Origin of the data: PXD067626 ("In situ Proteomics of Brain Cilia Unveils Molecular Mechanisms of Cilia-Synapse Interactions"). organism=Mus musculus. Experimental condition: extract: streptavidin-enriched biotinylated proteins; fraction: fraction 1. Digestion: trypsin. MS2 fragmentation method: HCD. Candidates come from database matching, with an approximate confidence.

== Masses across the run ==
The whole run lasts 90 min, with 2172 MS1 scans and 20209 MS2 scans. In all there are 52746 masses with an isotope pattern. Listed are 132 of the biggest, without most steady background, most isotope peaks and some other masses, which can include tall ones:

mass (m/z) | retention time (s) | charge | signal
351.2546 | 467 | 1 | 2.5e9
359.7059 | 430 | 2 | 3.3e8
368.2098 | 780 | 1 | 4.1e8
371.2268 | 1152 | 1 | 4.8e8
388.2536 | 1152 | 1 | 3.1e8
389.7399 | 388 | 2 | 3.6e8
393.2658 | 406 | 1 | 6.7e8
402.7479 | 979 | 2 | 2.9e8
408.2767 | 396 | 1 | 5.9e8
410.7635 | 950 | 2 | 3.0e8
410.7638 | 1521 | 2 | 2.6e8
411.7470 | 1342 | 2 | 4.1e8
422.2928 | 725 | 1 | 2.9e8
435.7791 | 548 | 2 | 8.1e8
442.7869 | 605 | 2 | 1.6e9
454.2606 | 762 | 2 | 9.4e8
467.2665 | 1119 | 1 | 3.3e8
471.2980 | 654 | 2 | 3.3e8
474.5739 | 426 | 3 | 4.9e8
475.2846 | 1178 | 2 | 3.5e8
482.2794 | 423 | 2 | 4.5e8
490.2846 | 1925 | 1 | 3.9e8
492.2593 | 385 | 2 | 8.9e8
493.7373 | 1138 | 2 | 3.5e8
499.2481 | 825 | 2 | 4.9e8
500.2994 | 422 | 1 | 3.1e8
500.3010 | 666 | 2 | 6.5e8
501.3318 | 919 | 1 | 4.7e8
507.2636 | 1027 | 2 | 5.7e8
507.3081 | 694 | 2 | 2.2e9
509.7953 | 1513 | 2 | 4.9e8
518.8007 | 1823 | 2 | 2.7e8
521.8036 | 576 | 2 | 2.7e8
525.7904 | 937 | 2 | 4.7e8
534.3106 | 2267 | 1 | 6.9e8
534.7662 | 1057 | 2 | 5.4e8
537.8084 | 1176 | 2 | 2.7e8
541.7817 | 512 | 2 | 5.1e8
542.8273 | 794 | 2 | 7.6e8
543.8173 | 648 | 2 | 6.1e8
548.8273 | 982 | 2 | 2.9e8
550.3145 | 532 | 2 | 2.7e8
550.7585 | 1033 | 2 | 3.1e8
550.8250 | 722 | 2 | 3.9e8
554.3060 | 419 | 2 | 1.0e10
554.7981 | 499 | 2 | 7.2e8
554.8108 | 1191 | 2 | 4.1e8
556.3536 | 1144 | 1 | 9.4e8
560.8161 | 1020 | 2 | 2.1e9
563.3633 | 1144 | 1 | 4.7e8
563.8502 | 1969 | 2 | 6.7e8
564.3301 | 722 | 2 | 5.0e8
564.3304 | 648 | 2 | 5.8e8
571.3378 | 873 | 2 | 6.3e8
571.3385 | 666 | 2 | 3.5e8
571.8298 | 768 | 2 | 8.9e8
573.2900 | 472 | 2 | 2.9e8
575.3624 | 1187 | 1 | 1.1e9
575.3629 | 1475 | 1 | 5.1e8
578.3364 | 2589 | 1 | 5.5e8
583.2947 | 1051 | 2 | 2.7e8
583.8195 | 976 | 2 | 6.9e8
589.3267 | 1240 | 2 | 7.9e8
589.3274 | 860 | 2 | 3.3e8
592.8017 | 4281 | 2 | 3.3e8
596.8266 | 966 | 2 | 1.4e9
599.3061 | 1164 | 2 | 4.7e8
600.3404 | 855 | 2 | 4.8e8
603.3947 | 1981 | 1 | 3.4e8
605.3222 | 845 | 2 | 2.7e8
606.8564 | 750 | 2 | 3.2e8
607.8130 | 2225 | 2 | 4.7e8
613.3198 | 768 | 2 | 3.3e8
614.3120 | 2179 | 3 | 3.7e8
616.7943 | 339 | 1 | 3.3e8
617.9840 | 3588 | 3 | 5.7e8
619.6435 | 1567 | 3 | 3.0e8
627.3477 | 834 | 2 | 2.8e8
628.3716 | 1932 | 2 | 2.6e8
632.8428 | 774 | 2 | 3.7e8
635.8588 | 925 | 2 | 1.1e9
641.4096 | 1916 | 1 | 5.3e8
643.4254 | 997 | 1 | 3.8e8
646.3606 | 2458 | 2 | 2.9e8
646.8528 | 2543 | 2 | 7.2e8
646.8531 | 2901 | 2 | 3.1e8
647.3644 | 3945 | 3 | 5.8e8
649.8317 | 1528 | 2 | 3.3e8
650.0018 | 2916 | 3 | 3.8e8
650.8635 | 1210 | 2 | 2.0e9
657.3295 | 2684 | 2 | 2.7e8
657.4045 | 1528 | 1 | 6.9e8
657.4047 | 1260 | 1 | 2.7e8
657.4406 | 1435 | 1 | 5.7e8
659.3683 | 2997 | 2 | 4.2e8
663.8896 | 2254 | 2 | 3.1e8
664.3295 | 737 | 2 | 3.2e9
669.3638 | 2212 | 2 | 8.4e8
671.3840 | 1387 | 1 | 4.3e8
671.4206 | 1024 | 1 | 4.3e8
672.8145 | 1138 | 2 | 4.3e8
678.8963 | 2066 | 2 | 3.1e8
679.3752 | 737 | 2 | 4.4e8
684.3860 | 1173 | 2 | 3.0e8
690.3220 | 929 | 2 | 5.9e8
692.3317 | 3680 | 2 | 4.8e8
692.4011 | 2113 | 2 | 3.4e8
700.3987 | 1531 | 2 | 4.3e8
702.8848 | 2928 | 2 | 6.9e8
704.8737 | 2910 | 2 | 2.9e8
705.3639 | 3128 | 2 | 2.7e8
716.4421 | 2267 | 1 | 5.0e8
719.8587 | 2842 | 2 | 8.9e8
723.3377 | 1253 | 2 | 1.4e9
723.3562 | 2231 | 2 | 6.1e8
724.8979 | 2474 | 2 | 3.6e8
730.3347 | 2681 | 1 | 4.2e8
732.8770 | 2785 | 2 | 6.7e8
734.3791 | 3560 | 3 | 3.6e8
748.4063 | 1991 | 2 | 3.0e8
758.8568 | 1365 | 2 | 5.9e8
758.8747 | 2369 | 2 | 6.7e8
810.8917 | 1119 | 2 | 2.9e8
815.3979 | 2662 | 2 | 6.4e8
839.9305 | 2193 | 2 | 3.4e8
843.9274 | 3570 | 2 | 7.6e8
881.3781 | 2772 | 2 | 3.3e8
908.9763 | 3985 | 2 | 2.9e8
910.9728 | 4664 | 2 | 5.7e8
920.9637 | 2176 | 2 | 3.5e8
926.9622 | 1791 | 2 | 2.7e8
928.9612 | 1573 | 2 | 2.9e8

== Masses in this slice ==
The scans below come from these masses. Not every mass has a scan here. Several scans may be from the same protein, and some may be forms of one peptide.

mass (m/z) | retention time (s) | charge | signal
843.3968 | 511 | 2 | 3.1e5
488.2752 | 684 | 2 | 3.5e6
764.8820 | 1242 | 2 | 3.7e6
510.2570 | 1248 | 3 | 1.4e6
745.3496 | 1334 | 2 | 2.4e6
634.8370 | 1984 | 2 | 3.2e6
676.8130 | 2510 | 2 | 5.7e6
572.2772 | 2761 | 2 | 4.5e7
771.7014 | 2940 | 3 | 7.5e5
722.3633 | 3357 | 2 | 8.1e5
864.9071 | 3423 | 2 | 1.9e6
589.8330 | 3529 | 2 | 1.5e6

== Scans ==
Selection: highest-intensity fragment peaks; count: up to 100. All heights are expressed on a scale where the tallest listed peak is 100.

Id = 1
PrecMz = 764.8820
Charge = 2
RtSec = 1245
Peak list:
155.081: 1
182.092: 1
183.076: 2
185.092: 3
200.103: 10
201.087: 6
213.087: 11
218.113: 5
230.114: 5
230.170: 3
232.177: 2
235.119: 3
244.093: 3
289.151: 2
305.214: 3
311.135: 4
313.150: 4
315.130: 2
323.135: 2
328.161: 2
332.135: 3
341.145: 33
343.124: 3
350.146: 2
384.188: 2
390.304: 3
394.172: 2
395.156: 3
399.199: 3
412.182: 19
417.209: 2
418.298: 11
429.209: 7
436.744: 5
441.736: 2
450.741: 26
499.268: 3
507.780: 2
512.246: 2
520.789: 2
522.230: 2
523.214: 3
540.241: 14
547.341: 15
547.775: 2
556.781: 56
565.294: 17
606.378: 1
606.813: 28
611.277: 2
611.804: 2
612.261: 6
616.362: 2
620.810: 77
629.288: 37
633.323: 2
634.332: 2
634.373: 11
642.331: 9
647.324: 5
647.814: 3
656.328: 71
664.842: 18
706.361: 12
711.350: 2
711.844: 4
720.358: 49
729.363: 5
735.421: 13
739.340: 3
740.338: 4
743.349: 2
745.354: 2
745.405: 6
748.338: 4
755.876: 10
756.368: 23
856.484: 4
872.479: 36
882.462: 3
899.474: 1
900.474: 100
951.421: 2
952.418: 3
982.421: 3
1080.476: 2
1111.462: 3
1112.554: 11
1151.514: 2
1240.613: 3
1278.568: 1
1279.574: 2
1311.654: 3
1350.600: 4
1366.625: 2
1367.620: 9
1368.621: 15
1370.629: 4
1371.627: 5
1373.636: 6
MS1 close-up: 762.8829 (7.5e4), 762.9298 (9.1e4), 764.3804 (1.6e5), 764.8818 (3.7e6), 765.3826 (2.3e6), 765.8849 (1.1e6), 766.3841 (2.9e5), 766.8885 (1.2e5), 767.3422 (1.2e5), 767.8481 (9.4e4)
Identified fragments: 900.47: b(5) | 620.81: b(8)(2+) | 656.33: b(9)(2+) | 556.78: b(7)(2+) | 720.36: b(10)(2+) | 629.29: y(6) | 872.48: a(5) | 341.15: int PDQ | 450.74: b(5)(2+) | 756.37: p-17(2+) | 412.18: int PDQA | 547.34: b(2) | 540.24: int PDQAQ | 418.30: b(1) | 213.09: int PD | 1112.55: b(7) | 634.37: b(3) | 200.10: y(2)-18 | 755.88: p-18(2+) | 612.26: y(6)-17 | 745.41: b(4)-18 | 201.09: y(2)-17 | 647.32: b(9)-18(2+) | 218.11: y(2) | 748.34: y(7)-18 | 711.84: b(10)-17(2+) | 1111.46: y(10) | 1240.61: b(8) | 982.42: y(9) | 390.30: a(1) | 1311.65: b(9) | 244.09: int DQ | 399.20: y(4)-18 | 499.27: b(6)(2+) | 185.09: int PD-28 | 305.21: tag ion | 647.81: b(9)-17(2+) | 235.12: int HP | 882.46: b(5)-18 | 417.21: y(4) | 711.35: b(10)-18(2+) | 328.16: int QAQ | 315.13: int DQA | 611.28: y(6)-18 | 289.15: y(3) | 616.36: b(3)-18 | 611.80: b(8)-18(2+) | 441.74: b(5)-18(2+) | 547.78: b(7)-18(2+) | 350.15: int HPD | 606.38: a(3)
Proposed peptide: [TMTpro]-LESEHPDQAQA
Probability correct: 99%
Not ruled out: none close

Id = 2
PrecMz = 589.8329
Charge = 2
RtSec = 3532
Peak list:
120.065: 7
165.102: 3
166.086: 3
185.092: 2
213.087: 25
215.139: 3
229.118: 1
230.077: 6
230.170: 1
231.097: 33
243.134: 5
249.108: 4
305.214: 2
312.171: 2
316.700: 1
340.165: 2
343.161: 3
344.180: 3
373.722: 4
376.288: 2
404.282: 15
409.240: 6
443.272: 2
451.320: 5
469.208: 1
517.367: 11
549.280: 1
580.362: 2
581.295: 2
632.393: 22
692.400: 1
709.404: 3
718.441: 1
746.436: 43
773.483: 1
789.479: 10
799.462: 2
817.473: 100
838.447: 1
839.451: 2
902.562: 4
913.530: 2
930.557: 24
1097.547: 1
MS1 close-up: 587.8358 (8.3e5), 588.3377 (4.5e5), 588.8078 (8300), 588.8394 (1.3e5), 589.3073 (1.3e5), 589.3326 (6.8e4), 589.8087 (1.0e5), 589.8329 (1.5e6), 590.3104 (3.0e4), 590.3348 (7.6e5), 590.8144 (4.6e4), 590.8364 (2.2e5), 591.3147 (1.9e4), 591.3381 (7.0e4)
Identified fragments: 817.47: b(5) | 746.44: b(4) | 231.10: y(2)-18 | 930.56: b(6) | 632.39: b(3) | 404.28: b(1) | 517.37: b(2) | 789.48: a(5) | 120.07: y(1) | 230.08: int DN | 243.13: int IE | 902.56: a(6) | 249.11: y(2) | 343.16: int LDN | 344.18: y(3)-18 | 215.14: int IE-28 | 305.21: tag ion | 376.29: a(1) | 913.53: b(6)-17 | 799.46: b(5)-18 | 718.44: a(4) | 229.12: int LD
Proposed peptide: [TMTpro]-VLDNAIET
Probability correct: 99%
Not ruled out: none close

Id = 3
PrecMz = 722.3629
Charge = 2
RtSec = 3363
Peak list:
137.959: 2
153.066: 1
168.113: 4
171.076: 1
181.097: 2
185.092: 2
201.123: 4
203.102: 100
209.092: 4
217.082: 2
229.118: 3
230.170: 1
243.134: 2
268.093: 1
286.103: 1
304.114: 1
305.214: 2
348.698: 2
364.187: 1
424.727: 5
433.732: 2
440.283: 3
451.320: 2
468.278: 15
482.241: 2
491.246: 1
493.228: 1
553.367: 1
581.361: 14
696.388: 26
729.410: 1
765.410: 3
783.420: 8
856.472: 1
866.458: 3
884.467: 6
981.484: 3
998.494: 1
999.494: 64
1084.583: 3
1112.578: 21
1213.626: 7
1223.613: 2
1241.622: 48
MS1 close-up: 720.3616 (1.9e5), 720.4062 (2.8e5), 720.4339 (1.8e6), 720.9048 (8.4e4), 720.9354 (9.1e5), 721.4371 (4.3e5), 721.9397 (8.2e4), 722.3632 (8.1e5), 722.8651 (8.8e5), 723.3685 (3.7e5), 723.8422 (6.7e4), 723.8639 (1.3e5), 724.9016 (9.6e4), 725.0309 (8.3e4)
Identified fragments: 203.10: y(2) | 999.49: b(6) | 1241.62: b(8) | 696.39: b(3) | 1112.58: b(7) | 468.28: b(1) | 581.36: b(2) | 783.42: b(4) | 1213.63: a(8) | 884.47: b(5) | 201.12: int ID-28 | 440.28: a(1) | 866.46: b(5)-18 | 1084.58: a(7) | 981.48: b(6)-18 | 765.41: b(4)-18 | 229.12: int ID | 305.21: tag ion | 1223.61: b(8)-18 | 243.13: int LE | 185.09: y(2)-18 | 217.08: int TD | 286.10: int DST-18 | 856.47: a(5) | 553.37: a(2) | 304.11: int DST
Proposed peptide: [TMTpro]-YIDSTDLEPS
Probability correct: 99%
Not ruled out: none close

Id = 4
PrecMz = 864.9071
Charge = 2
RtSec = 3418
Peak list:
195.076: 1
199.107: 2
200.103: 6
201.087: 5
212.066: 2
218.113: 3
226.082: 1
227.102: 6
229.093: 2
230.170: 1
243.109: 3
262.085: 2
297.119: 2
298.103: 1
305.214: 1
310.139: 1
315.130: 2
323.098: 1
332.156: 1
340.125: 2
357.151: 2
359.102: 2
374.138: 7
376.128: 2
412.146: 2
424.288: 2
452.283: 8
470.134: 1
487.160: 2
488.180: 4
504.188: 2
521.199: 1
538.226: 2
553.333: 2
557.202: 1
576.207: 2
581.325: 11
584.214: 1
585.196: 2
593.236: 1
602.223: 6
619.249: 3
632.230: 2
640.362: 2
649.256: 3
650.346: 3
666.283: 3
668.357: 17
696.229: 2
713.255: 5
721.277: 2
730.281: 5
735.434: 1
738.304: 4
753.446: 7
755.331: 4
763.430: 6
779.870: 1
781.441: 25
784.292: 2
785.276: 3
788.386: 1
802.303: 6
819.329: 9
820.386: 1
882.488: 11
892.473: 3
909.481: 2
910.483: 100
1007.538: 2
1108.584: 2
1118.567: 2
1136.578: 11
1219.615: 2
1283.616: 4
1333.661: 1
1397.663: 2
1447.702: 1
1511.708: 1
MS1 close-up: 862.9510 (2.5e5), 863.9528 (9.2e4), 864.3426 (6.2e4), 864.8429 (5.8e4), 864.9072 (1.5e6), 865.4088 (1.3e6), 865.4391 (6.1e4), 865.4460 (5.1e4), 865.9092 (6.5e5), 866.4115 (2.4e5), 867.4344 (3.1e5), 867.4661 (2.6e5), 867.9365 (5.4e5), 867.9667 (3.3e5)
Identified fragments: 910.48: b(5) | 781.44: b(4) | 668.36: b(3) | 581.33: b(2) | 1136.58: b(7) | 882.49: a(5) | 819.33: y(7) | 452.28: b(1) | 753.45: a(4) | 374.14: int PEM[Oxidation] | 802.30: y(7)-17 | 602.22: int PEM[Oxidation]NN | 200.10: y(2)-18 | 763.43: b(4)-18 | 227.10: int EP | 730.28: int PEM[Oxidation]NNQ | 201.09: y(2)-17 | 755.33: y(7)-64 | 1283.62: b(8) | 488.18: int PEM[Oxidation]N | 892.47: b(5)-18 | 650.35: b(3)-18 | 243.11: int NQ | 218.11: y(2) | 424.29: a(1) | 1118.57: b(7)-18 | 376.13: int M[Oxidation]NN | 1219.62: b(8)-64 | 199.11: int EP-28 | 262.09: int M[Oxidation]N | 1007.54: b(6) | 1108.58: a(7) | 1397.66: b(9) | 504.19: int M[Oxidation]NNQ | 229.09: int NN | 640.36: a(3) | 553.33: a(2) | 357.15: int NNQ | 315.13: y(3)-17 | 576.21: y(5)-17 | 305.21: tag ion | 1511.71: b(10) | 332.16: y(3) | 1447.70: b(10)-64 | 1333.66: b(9)-64 | 593.24: y(5)
Proposed peptide: [TMTpro]-FESLEPEM[Oxidation]NNQA
Probability correct: 99%
Not ruled out: none close

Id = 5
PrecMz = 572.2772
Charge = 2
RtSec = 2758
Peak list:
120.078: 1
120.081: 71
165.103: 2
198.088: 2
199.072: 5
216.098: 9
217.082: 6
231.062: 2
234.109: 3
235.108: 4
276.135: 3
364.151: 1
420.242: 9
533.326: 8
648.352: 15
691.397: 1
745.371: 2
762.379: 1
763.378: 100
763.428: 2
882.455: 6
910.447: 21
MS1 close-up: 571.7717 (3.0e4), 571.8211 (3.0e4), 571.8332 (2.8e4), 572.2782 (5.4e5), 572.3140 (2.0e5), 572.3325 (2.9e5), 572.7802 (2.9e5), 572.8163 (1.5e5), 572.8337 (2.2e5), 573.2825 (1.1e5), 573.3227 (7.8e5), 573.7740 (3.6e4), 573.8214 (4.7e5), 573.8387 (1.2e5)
Identified fragments: 763.38: b(4) | 120.08: imm F | 910.45: b(5) | 648.35: b(3) | 216.10: y(2)-18 | 420.24: b(1) | 533.33: b(2) | 882.46: a(5) | 217.08: y(2)-17 | 234.11: y(2) | 276.14: int FQ | 745.37: b(4)-18 | 231.06: int DD | 364.15: y(3)-17
Proposed peptide: [TMTpro]-DLDDFQS
Probability correct: 98%
Not ruled out: none close

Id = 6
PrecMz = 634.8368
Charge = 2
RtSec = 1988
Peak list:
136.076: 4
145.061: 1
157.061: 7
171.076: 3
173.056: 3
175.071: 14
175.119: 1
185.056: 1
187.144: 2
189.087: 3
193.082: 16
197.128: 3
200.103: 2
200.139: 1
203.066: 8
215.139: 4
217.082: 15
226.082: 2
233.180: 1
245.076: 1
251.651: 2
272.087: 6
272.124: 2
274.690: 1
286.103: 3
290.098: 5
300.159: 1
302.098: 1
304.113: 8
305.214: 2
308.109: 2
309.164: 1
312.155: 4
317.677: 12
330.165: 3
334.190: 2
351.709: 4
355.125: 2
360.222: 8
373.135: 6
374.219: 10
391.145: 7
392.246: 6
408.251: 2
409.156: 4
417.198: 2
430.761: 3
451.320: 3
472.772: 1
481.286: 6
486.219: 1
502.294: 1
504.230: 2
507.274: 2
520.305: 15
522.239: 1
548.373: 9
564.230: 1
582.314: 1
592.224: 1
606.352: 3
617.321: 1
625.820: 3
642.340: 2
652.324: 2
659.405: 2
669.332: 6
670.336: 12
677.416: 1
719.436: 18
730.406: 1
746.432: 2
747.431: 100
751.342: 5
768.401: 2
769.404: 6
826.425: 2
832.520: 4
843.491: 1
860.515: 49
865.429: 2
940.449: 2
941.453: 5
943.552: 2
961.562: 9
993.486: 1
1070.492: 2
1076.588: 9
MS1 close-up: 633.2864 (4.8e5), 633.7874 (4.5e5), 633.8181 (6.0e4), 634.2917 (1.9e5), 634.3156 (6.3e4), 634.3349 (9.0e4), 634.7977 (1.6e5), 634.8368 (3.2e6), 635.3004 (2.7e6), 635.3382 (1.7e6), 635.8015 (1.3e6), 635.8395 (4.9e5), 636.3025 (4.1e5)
Identified fragments: 747.43: b(4) | 860.52: b(5) | 719.44: a(4) | 193.08: y(2) | 217.08: int TD | 520.31: b(2) | 175.07: y(2)-18 | 961.56: b(6) | 1076.59: b(7) | 203.07: int DS | 304.11: int TDS | 391.15: y(4)-18 | 392.25: b(1) | 290.10: y(3)-18 | 832.52: a(5) | 409.16: y(4) | 312.16: int ITD-18 | 215.14: int IT | 606.35: a(3) | 189.09: int TD-28 | 286.10: int TDS-18 | 197.13: int IT-18 | 330.17: int ITD | 187.14: int IT-28 | 417.20: int ITDS | 308.11: y(3) | 305.21: tag ion | 943.55: b(6)-18 | 504.23: y(5)-18 | 522.24: y(5) | 730.41: b(4)-17 | 502.29: b(2)-18 | 617.32: b(3)-17 | 843.49: b(5)-17 | 185.06: int DS-18
Proposed peptide: [TMTpro]-SQNIITDSS
Probability correct: 99%
Not ruled out: none close

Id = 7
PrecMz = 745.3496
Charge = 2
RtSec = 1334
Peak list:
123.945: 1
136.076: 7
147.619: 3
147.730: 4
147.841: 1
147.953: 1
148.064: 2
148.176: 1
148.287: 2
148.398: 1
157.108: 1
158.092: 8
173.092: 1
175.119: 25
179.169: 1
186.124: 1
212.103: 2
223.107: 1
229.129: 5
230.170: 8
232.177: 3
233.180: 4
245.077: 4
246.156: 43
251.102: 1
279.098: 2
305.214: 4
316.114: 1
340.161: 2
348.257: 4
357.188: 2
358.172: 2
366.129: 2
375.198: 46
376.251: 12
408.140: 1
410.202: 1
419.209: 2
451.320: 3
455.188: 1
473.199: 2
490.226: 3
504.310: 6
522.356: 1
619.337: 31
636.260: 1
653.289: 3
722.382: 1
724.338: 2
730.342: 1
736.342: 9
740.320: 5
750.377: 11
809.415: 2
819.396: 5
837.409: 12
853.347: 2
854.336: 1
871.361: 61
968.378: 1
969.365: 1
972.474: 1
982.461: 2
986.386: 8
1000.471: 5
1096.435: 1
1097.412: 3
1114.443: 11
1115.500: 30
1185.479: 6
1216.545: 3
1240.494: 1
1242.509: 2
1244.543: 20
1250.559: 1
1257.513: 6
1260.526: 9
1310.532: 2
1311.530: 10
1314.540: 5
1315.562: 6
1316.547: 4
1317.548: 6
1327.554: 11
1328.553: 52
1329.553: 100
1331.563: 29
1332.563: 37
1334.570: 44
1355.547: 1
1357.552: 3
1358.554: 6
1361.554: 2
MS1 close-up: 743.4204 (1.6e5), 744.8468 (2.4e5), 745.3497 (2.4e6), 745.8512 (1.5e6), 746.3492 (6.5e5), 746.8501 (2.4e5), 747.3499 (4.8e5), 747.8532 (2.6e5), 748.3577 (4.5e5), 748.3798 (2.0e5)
Identified fragments: 871.36: y(7) | 375.20: y(3) | 246.16: y(2) | 619.34: b(3) | 1115.50: b(7) | 175.12: y(1) | 1244.54: b(8) | 376.25: b(1) | 837.41: b(5) | 750.38: b(4) | 1114.44: y(9) | 736.34: p-18(2+) | 158.09: y(1)-17 | 986.39: y(8) | 136.08: imm Y | 504.31: b(2) | 229.13: y(2)-17 | 1000.47: b(6) | 740.32: y(6) | 819.40: b(5)-18 | 305.21: tag ion | 348.26: a(1) | 245.08: int DE | 490.23: y(4) | 1097.41: y(9)-17 | 653.29: y(5) | 1216.55: a(8) | 473.20: y(4)-17 | 366.13: int SYD | 279.10: int YD | 357.19: y(3)-18 | 982.46: b(6)-18 | 853.35: y(7)-18 | 358.17: y(3)-17 | 809.42: a(5) | 972.47: a(6) | 223.11: int SY-28 | 316.11: int DEA | 969.37: y(8)-17 | 1096.44: y(9)-18 | 251.10: int SY | 968.38: y(8)-18 | 636.26: y(5)-17 | 854.34: y(7)-17 | 408.14: int YDE | 157.11: y(1)-18 | 722.38: a(4)
Proposed peptide: [TMTpro]-AQDMSYDEAR
Probability correct: 99%
Not ruled out: none close

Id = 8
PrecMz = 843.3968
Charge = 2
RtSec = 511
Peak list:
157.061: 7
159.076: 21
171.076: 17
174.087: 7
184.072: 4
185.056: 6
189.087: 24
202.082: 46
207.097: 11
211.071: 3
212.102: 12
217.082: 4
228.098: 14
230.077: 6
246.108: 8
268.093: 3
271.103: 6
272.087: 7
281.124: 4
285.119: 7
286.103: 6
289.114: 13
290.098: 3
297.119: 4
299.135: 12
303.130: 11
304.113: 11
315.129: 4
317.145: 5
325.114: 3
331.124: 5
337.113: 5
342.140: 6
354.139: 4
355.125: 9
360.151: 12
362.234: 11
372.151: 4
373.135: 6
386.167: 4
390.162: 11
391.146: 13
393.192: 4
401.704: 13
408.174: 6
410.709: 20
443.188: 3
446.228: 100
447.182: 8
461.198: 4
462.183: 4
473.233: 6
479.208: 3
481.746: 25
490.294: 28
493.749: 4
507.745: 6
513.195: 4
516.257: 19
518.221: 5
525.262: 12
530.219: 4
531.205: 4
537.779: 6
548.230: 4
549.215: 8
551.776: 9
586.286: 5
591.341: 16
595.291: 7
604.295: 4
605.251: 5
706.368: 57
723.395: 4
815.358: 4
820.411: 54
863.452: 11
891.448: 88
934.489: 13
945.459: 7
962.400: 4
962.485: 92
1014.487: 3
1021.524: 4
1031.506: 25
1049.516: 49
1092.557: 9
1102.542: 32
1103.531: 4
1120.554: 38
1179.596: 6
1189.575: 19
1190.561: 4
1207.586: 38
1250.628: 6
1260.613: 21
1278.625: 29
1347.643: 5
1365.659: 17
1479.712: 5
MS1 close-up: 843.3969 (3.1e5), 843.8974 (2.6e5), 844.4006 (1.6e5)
Identified fragments: 962.49: b(7) | 891.45: b(6) | 706.37: b(4) | 820.41: b(5) | 1049.52: b(8) | 202.08: int SN | 1120.55: b(9) | 1207.59: b(10) | 1102.54: b(9)-18 | 1278.63: b(11) | 490.29: b(2) | 1031.51: b(8)-18 | 189.09: y(2)-18 | 1260.61: b(11)-18 | 159.08: int AS | 1189.58: b(10)-18 | 1365.66: b(12) | 591.34: b(3) | 228.10: int SAS-18 | 289.11: int SNS | 391.15: y(4)-17 | 934.49: a(7) | 360.15: int SASN | 207.10: y(2) | 362.23: b(1) | 863.45: a(6) | 304.11: y(3)-17 | 303.13: y(3)-18 | 390.16: y(4)-18 | 1092.56: a(9) | 246.11: int SAS | 549.22: y(6)-17 | 945.46: b(7)-17 | 174.09: int SN-28 | 230.08: int N[Deamidated]N | 271.10: int SNS-18 | 408.17: y(4) | 1250.63: a(11) | 1179.60: a(10) | 317.15: int ASAS | 1347.64: b(12)-18 | 331.12: int TN[Deamidated]N | 1103.53: b(9)-17 | 372.15: int N[Deamidated]NAA | 461.20: y(5)-18 | 217.08: int TN[Deamidated] | 1021.52: a(8) | 1190.56: b(10)-17 | 462.18: y(5)-17 | 548.23: y(6)-18 | 184.07: int SN-18 | 479.21: y(5)
Proposed peptide: [TMTpro]-GQTN[Deamidated]NAASASASNST
Probability correct: 98%
Not ruled out: none close

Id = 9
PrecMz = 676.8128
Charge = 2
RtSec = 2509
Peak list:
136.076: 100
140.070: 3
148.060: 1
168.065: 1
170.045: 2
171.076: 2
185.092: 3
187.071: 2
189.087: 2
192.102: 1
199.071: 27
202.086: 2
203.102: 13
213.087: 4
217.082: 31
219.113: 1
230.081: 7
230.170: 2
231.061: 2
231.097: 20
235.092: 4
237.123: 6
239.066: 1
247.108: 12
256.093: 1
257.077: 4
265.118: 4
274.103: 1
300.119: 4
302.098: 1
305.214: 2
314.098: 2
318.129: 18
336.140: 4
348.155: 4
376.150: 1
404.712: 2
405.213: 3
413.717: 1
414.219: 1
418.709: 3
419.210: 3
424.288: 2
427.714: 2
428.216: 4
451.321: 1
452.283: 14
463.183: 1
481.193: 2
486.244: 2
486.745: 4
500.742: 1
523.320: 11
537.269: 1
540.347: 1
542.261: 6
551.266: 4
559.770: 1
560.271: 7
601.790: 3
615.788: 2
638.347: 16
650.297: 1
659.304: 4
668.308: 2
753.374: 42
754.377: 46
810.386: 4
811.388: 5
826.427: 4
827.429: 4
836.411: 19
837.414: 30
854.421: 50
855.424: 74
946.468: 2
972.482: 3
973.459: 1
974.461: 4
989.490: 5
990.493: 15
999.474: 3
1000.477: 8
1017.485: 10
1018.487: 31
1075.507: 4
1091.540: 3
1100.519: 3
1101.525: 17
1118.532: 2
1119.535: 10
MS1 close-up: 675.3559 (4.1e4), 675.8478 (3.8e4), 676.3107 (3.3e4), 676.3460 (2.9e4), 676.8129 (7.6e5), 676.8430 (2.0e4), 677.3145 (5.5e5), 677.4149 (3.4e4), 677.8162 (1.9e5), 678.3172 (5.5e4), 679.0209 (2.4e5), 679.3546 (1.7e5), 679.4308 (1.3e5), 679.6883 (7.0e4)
Identified fragments: 136.08: imm Y | 854.42: b(5) | 753.37: b(4) | 217.08: y(2)-18 | 231.10: int TE | 836.41: b(5)-18 | 318.13: y(3)-18 | 638.35: b(3) | 452.28: b(1) | 203.10: int TE-28 | 247.11: int TY-18 | 523.32: b(2) | 1017.49: b(6) | 237.12: int TY-28 | 989.49: a(6) | 235.09: y(2) | 265.12: int TY | 826.43: a(5) | 336.14: y(3) | 213.09: int TE-18 | 999.47: b(6)-18 | 1100.52: b(7)-18 | 424.29: a(1) | 305.21: tag ion | 1118.53: b(7) | 231.06: int DD | 481.19: y(4)-18 | 187.07: int AD | 302.10: int ADD
Proposed peptide: [TMTpro]-FADDTYTES
Probability correct: 99%
Not ruled out: none close

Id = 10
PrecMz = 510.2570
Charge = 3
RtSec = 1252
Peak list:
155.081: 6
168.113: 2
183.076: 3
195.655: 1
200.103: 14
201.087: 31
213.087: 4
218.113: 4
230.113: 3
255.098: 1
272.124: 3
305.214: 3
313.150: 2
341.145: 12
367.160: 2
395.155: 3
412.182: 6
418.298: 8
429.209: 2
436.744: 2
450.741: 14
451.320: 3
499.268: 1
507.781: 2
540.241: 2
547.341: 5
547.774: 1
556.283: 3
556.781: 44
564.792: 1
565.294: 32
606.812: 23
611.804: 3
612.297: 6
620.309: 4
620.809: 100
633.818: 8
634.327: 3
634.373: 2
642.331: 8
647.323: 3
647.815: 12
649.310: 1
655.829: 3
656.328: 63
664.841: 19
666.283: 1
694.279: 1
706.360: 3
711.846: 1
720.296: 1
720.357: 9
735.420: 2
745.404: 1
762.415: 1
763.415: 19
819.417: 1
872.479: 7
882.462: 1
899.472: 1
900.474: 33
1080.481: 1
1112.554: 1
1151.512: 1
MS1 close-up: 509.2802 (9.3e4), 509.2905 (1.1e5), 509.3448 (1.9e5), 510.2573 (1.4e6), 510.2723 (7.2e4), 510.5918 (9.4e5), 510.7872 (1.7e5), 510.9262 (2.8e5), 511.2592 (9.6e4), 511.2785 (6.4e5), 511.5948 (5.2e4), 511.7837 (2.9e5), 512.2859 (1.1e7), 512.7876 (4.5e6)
Same neutral mass as scan 1, at another charge and at about the same time. Recurring here: scan 1's b(5)(2+), b(6)(2+), b(7), b(7)(2+), b(8)(2+), b(9)(2+), b(10)(2+) and y(2).
Identified fragments: 620.81: b(8)(2+) | 656.33: b(9)(2+) | 556.78: b(7)(2+) | 900.47: b(5) | 201.09: y(2)-17 | 763.42: b(4) | 450.74: b(5)(2+) | 200.10: y(2)-18 | 647.82: b(9)-17(2+) | 341.15: int PDQ | 720.36: b(10)(2+) | 418.30: b(1) | 872.48: a(5) | 612.30: b(8)-17(2+) | 412.18: int PDQA | 547.34: b(2) | 213.09: int PD | 218.11: y(2) | 305.21: tag ion | 647.32: b(9)-18(2+) | 611.80: b(8)-18(2+) | 272.12: y(3)-17 | 634.37: b(3) | 735.42: a(4) | 540.24: int PDQAQ | 882.46: b(5)-18 | 499.27: b(6)(2+) | 547.77: b(7)-18(2+) | 745.40: b(4)-18 | 711.85: b(10)-17(2+) | 1112.55: b(7)
Proposed peptide: [TMTpro]-LESEHPDQAQA
Probability correct: 99%
Not ruled out: none close

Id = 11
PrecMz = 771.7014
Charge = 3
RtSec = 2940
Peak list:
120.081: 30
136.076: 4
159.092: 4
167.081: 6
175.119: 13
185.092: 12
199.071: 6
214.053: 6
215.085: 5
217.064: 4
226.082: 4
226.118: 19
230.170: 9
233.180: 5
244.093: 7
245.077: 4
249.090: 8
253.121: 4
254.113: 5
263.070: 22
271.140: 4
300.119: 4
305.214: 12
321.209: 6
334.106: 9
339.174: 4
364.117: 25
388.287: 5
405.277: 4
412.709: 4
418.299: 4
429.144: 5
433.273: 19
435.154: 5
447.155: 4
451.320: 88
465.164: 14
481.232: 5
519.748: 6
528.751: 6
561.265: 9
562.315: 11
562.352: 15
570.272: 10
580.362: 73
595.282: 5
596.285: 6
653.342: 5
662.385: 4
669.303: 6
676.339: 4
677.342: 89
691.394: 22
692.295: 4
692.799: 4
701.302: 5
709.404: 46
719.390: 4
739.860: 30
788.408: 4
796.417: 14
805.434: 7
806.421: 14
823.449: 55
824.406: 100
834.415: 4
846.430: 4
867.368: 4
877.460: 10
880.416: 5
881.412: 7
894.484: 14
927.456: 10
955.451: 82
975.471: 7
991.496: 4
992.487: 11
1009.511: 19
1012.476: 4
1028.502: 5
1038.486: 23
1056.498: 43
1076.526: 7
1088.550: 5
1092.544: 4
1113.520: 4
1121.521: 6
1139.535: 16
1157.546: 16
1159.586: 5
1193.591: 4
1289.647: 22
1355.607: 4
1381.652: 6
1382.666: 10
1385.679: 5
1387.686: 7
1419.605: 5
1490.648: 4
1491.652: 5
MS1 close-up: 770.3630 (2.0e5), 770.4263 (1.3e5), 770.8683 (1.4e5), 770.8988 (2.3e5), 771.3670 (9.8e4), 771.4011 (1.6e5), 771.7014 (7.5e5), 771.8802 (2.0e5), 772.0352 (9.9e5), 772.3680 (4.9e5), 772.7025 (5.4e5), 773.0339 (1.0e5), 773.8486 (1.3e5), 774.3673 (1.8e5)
Identified fragments: 824.41: b(4) | 677.34: b(3) | 451.32: y(1) | 955.45: b(5) | 580.36: y(2) | 823.45: y(4) | 709.40: y(3) | 1056.50: b(6) | 120.08: imm F | 364.12: int TM[Oxidation]D | 1038.49: b(6)-18 | 691.39: y(3)-18 | 263.07: int M[Oxidation]D | 1009.51: y(6) | 433.27: b(1) | 1139.54: b(7)-18 | 1157.55: b(7) | 562.35: y(2)-18 | 465.16: int TTM[Oxidation]D | 806.42: y(4)-17 | 796.42: a(4) | 894.48: y(5) | 305.21: tag ion | 562.32: b(2) | 992.49: y(6)-17 | 927.46: a(5) | 877.46: y(5)-17 | 334.11: int M[Oxidation]DA | 249.09: int TM[Oxidation] | 244.09: int NE | 805.43: y(4)-18 | 1028.50: a(6) | 435.15: int TM[Oxidation]DA | 1419.61: b(9) | 1491.65: b(10) M+1 | 991.50: y(6)-18 | 1092.54: y(7)-64 | 1490.65: b(10) | 245.08: int ED | 405.28: a(1) | 1193.59: y(8)-64 | 226.08: int NE-18 | 1355.61: b(9)-64
Proposed peptide: [TMTpro]-QEDFMTTM[Oxidation]DANEEK[TMTpro]
Probability correct: 99%
Not ruled out: none close

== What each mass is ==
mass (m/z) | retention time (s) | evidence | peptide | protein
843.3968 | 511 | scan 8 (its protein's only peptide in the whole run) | [TMTpro]-GQTN[Deamidated]NAASASASNST | Gsk3b (rests on one peptide)
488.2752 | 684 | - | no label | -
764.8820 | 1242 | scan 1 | [TMTpro]-LESEHPDQAQA | Sptbn1
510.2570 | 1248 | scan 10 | [TMTpro]-LESEHPDQAQA | Sptbn1
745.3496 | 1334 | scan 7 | [TMTpro]-AQDMSYDEAR | Sptbn1
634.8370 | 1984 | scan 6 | [TMTpro]-SQNIITDSS | Sptbn1
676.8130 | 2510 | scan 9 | [TMTpro]-FADDTYTES | Rab1a (or a close relative)
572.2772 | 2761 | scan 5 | [TMTpro]-DLDDFQS | Sptbn1
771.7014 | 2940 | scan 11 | [TMTpro]-QEDFMTTM[Oxidation]DANEEK[TMTpro] | Sptbn1
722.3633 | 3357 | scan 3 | [TMTpro]-YIDSTDLEPS | Ctps1
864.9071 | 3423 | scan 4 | [TMTpro]-FESLEPEM[Oxidation]NNQA | Sptbn1
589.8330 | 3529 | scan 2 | [TMTpro]-VLDNAIET | Sptbn1

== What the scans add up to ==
- Scans 1, 2, 4, 5, 6, 7, 10 and 11: 7 peptides of Spectrin beta chain, non-erythrocytic 1 (Sptbn1, Q62261). These scans cover residues 293-300, 891-902, 1022-1032, 1070-1076, 1211-1224, 1298-1307 and 1548-1556 of its 2363 residues.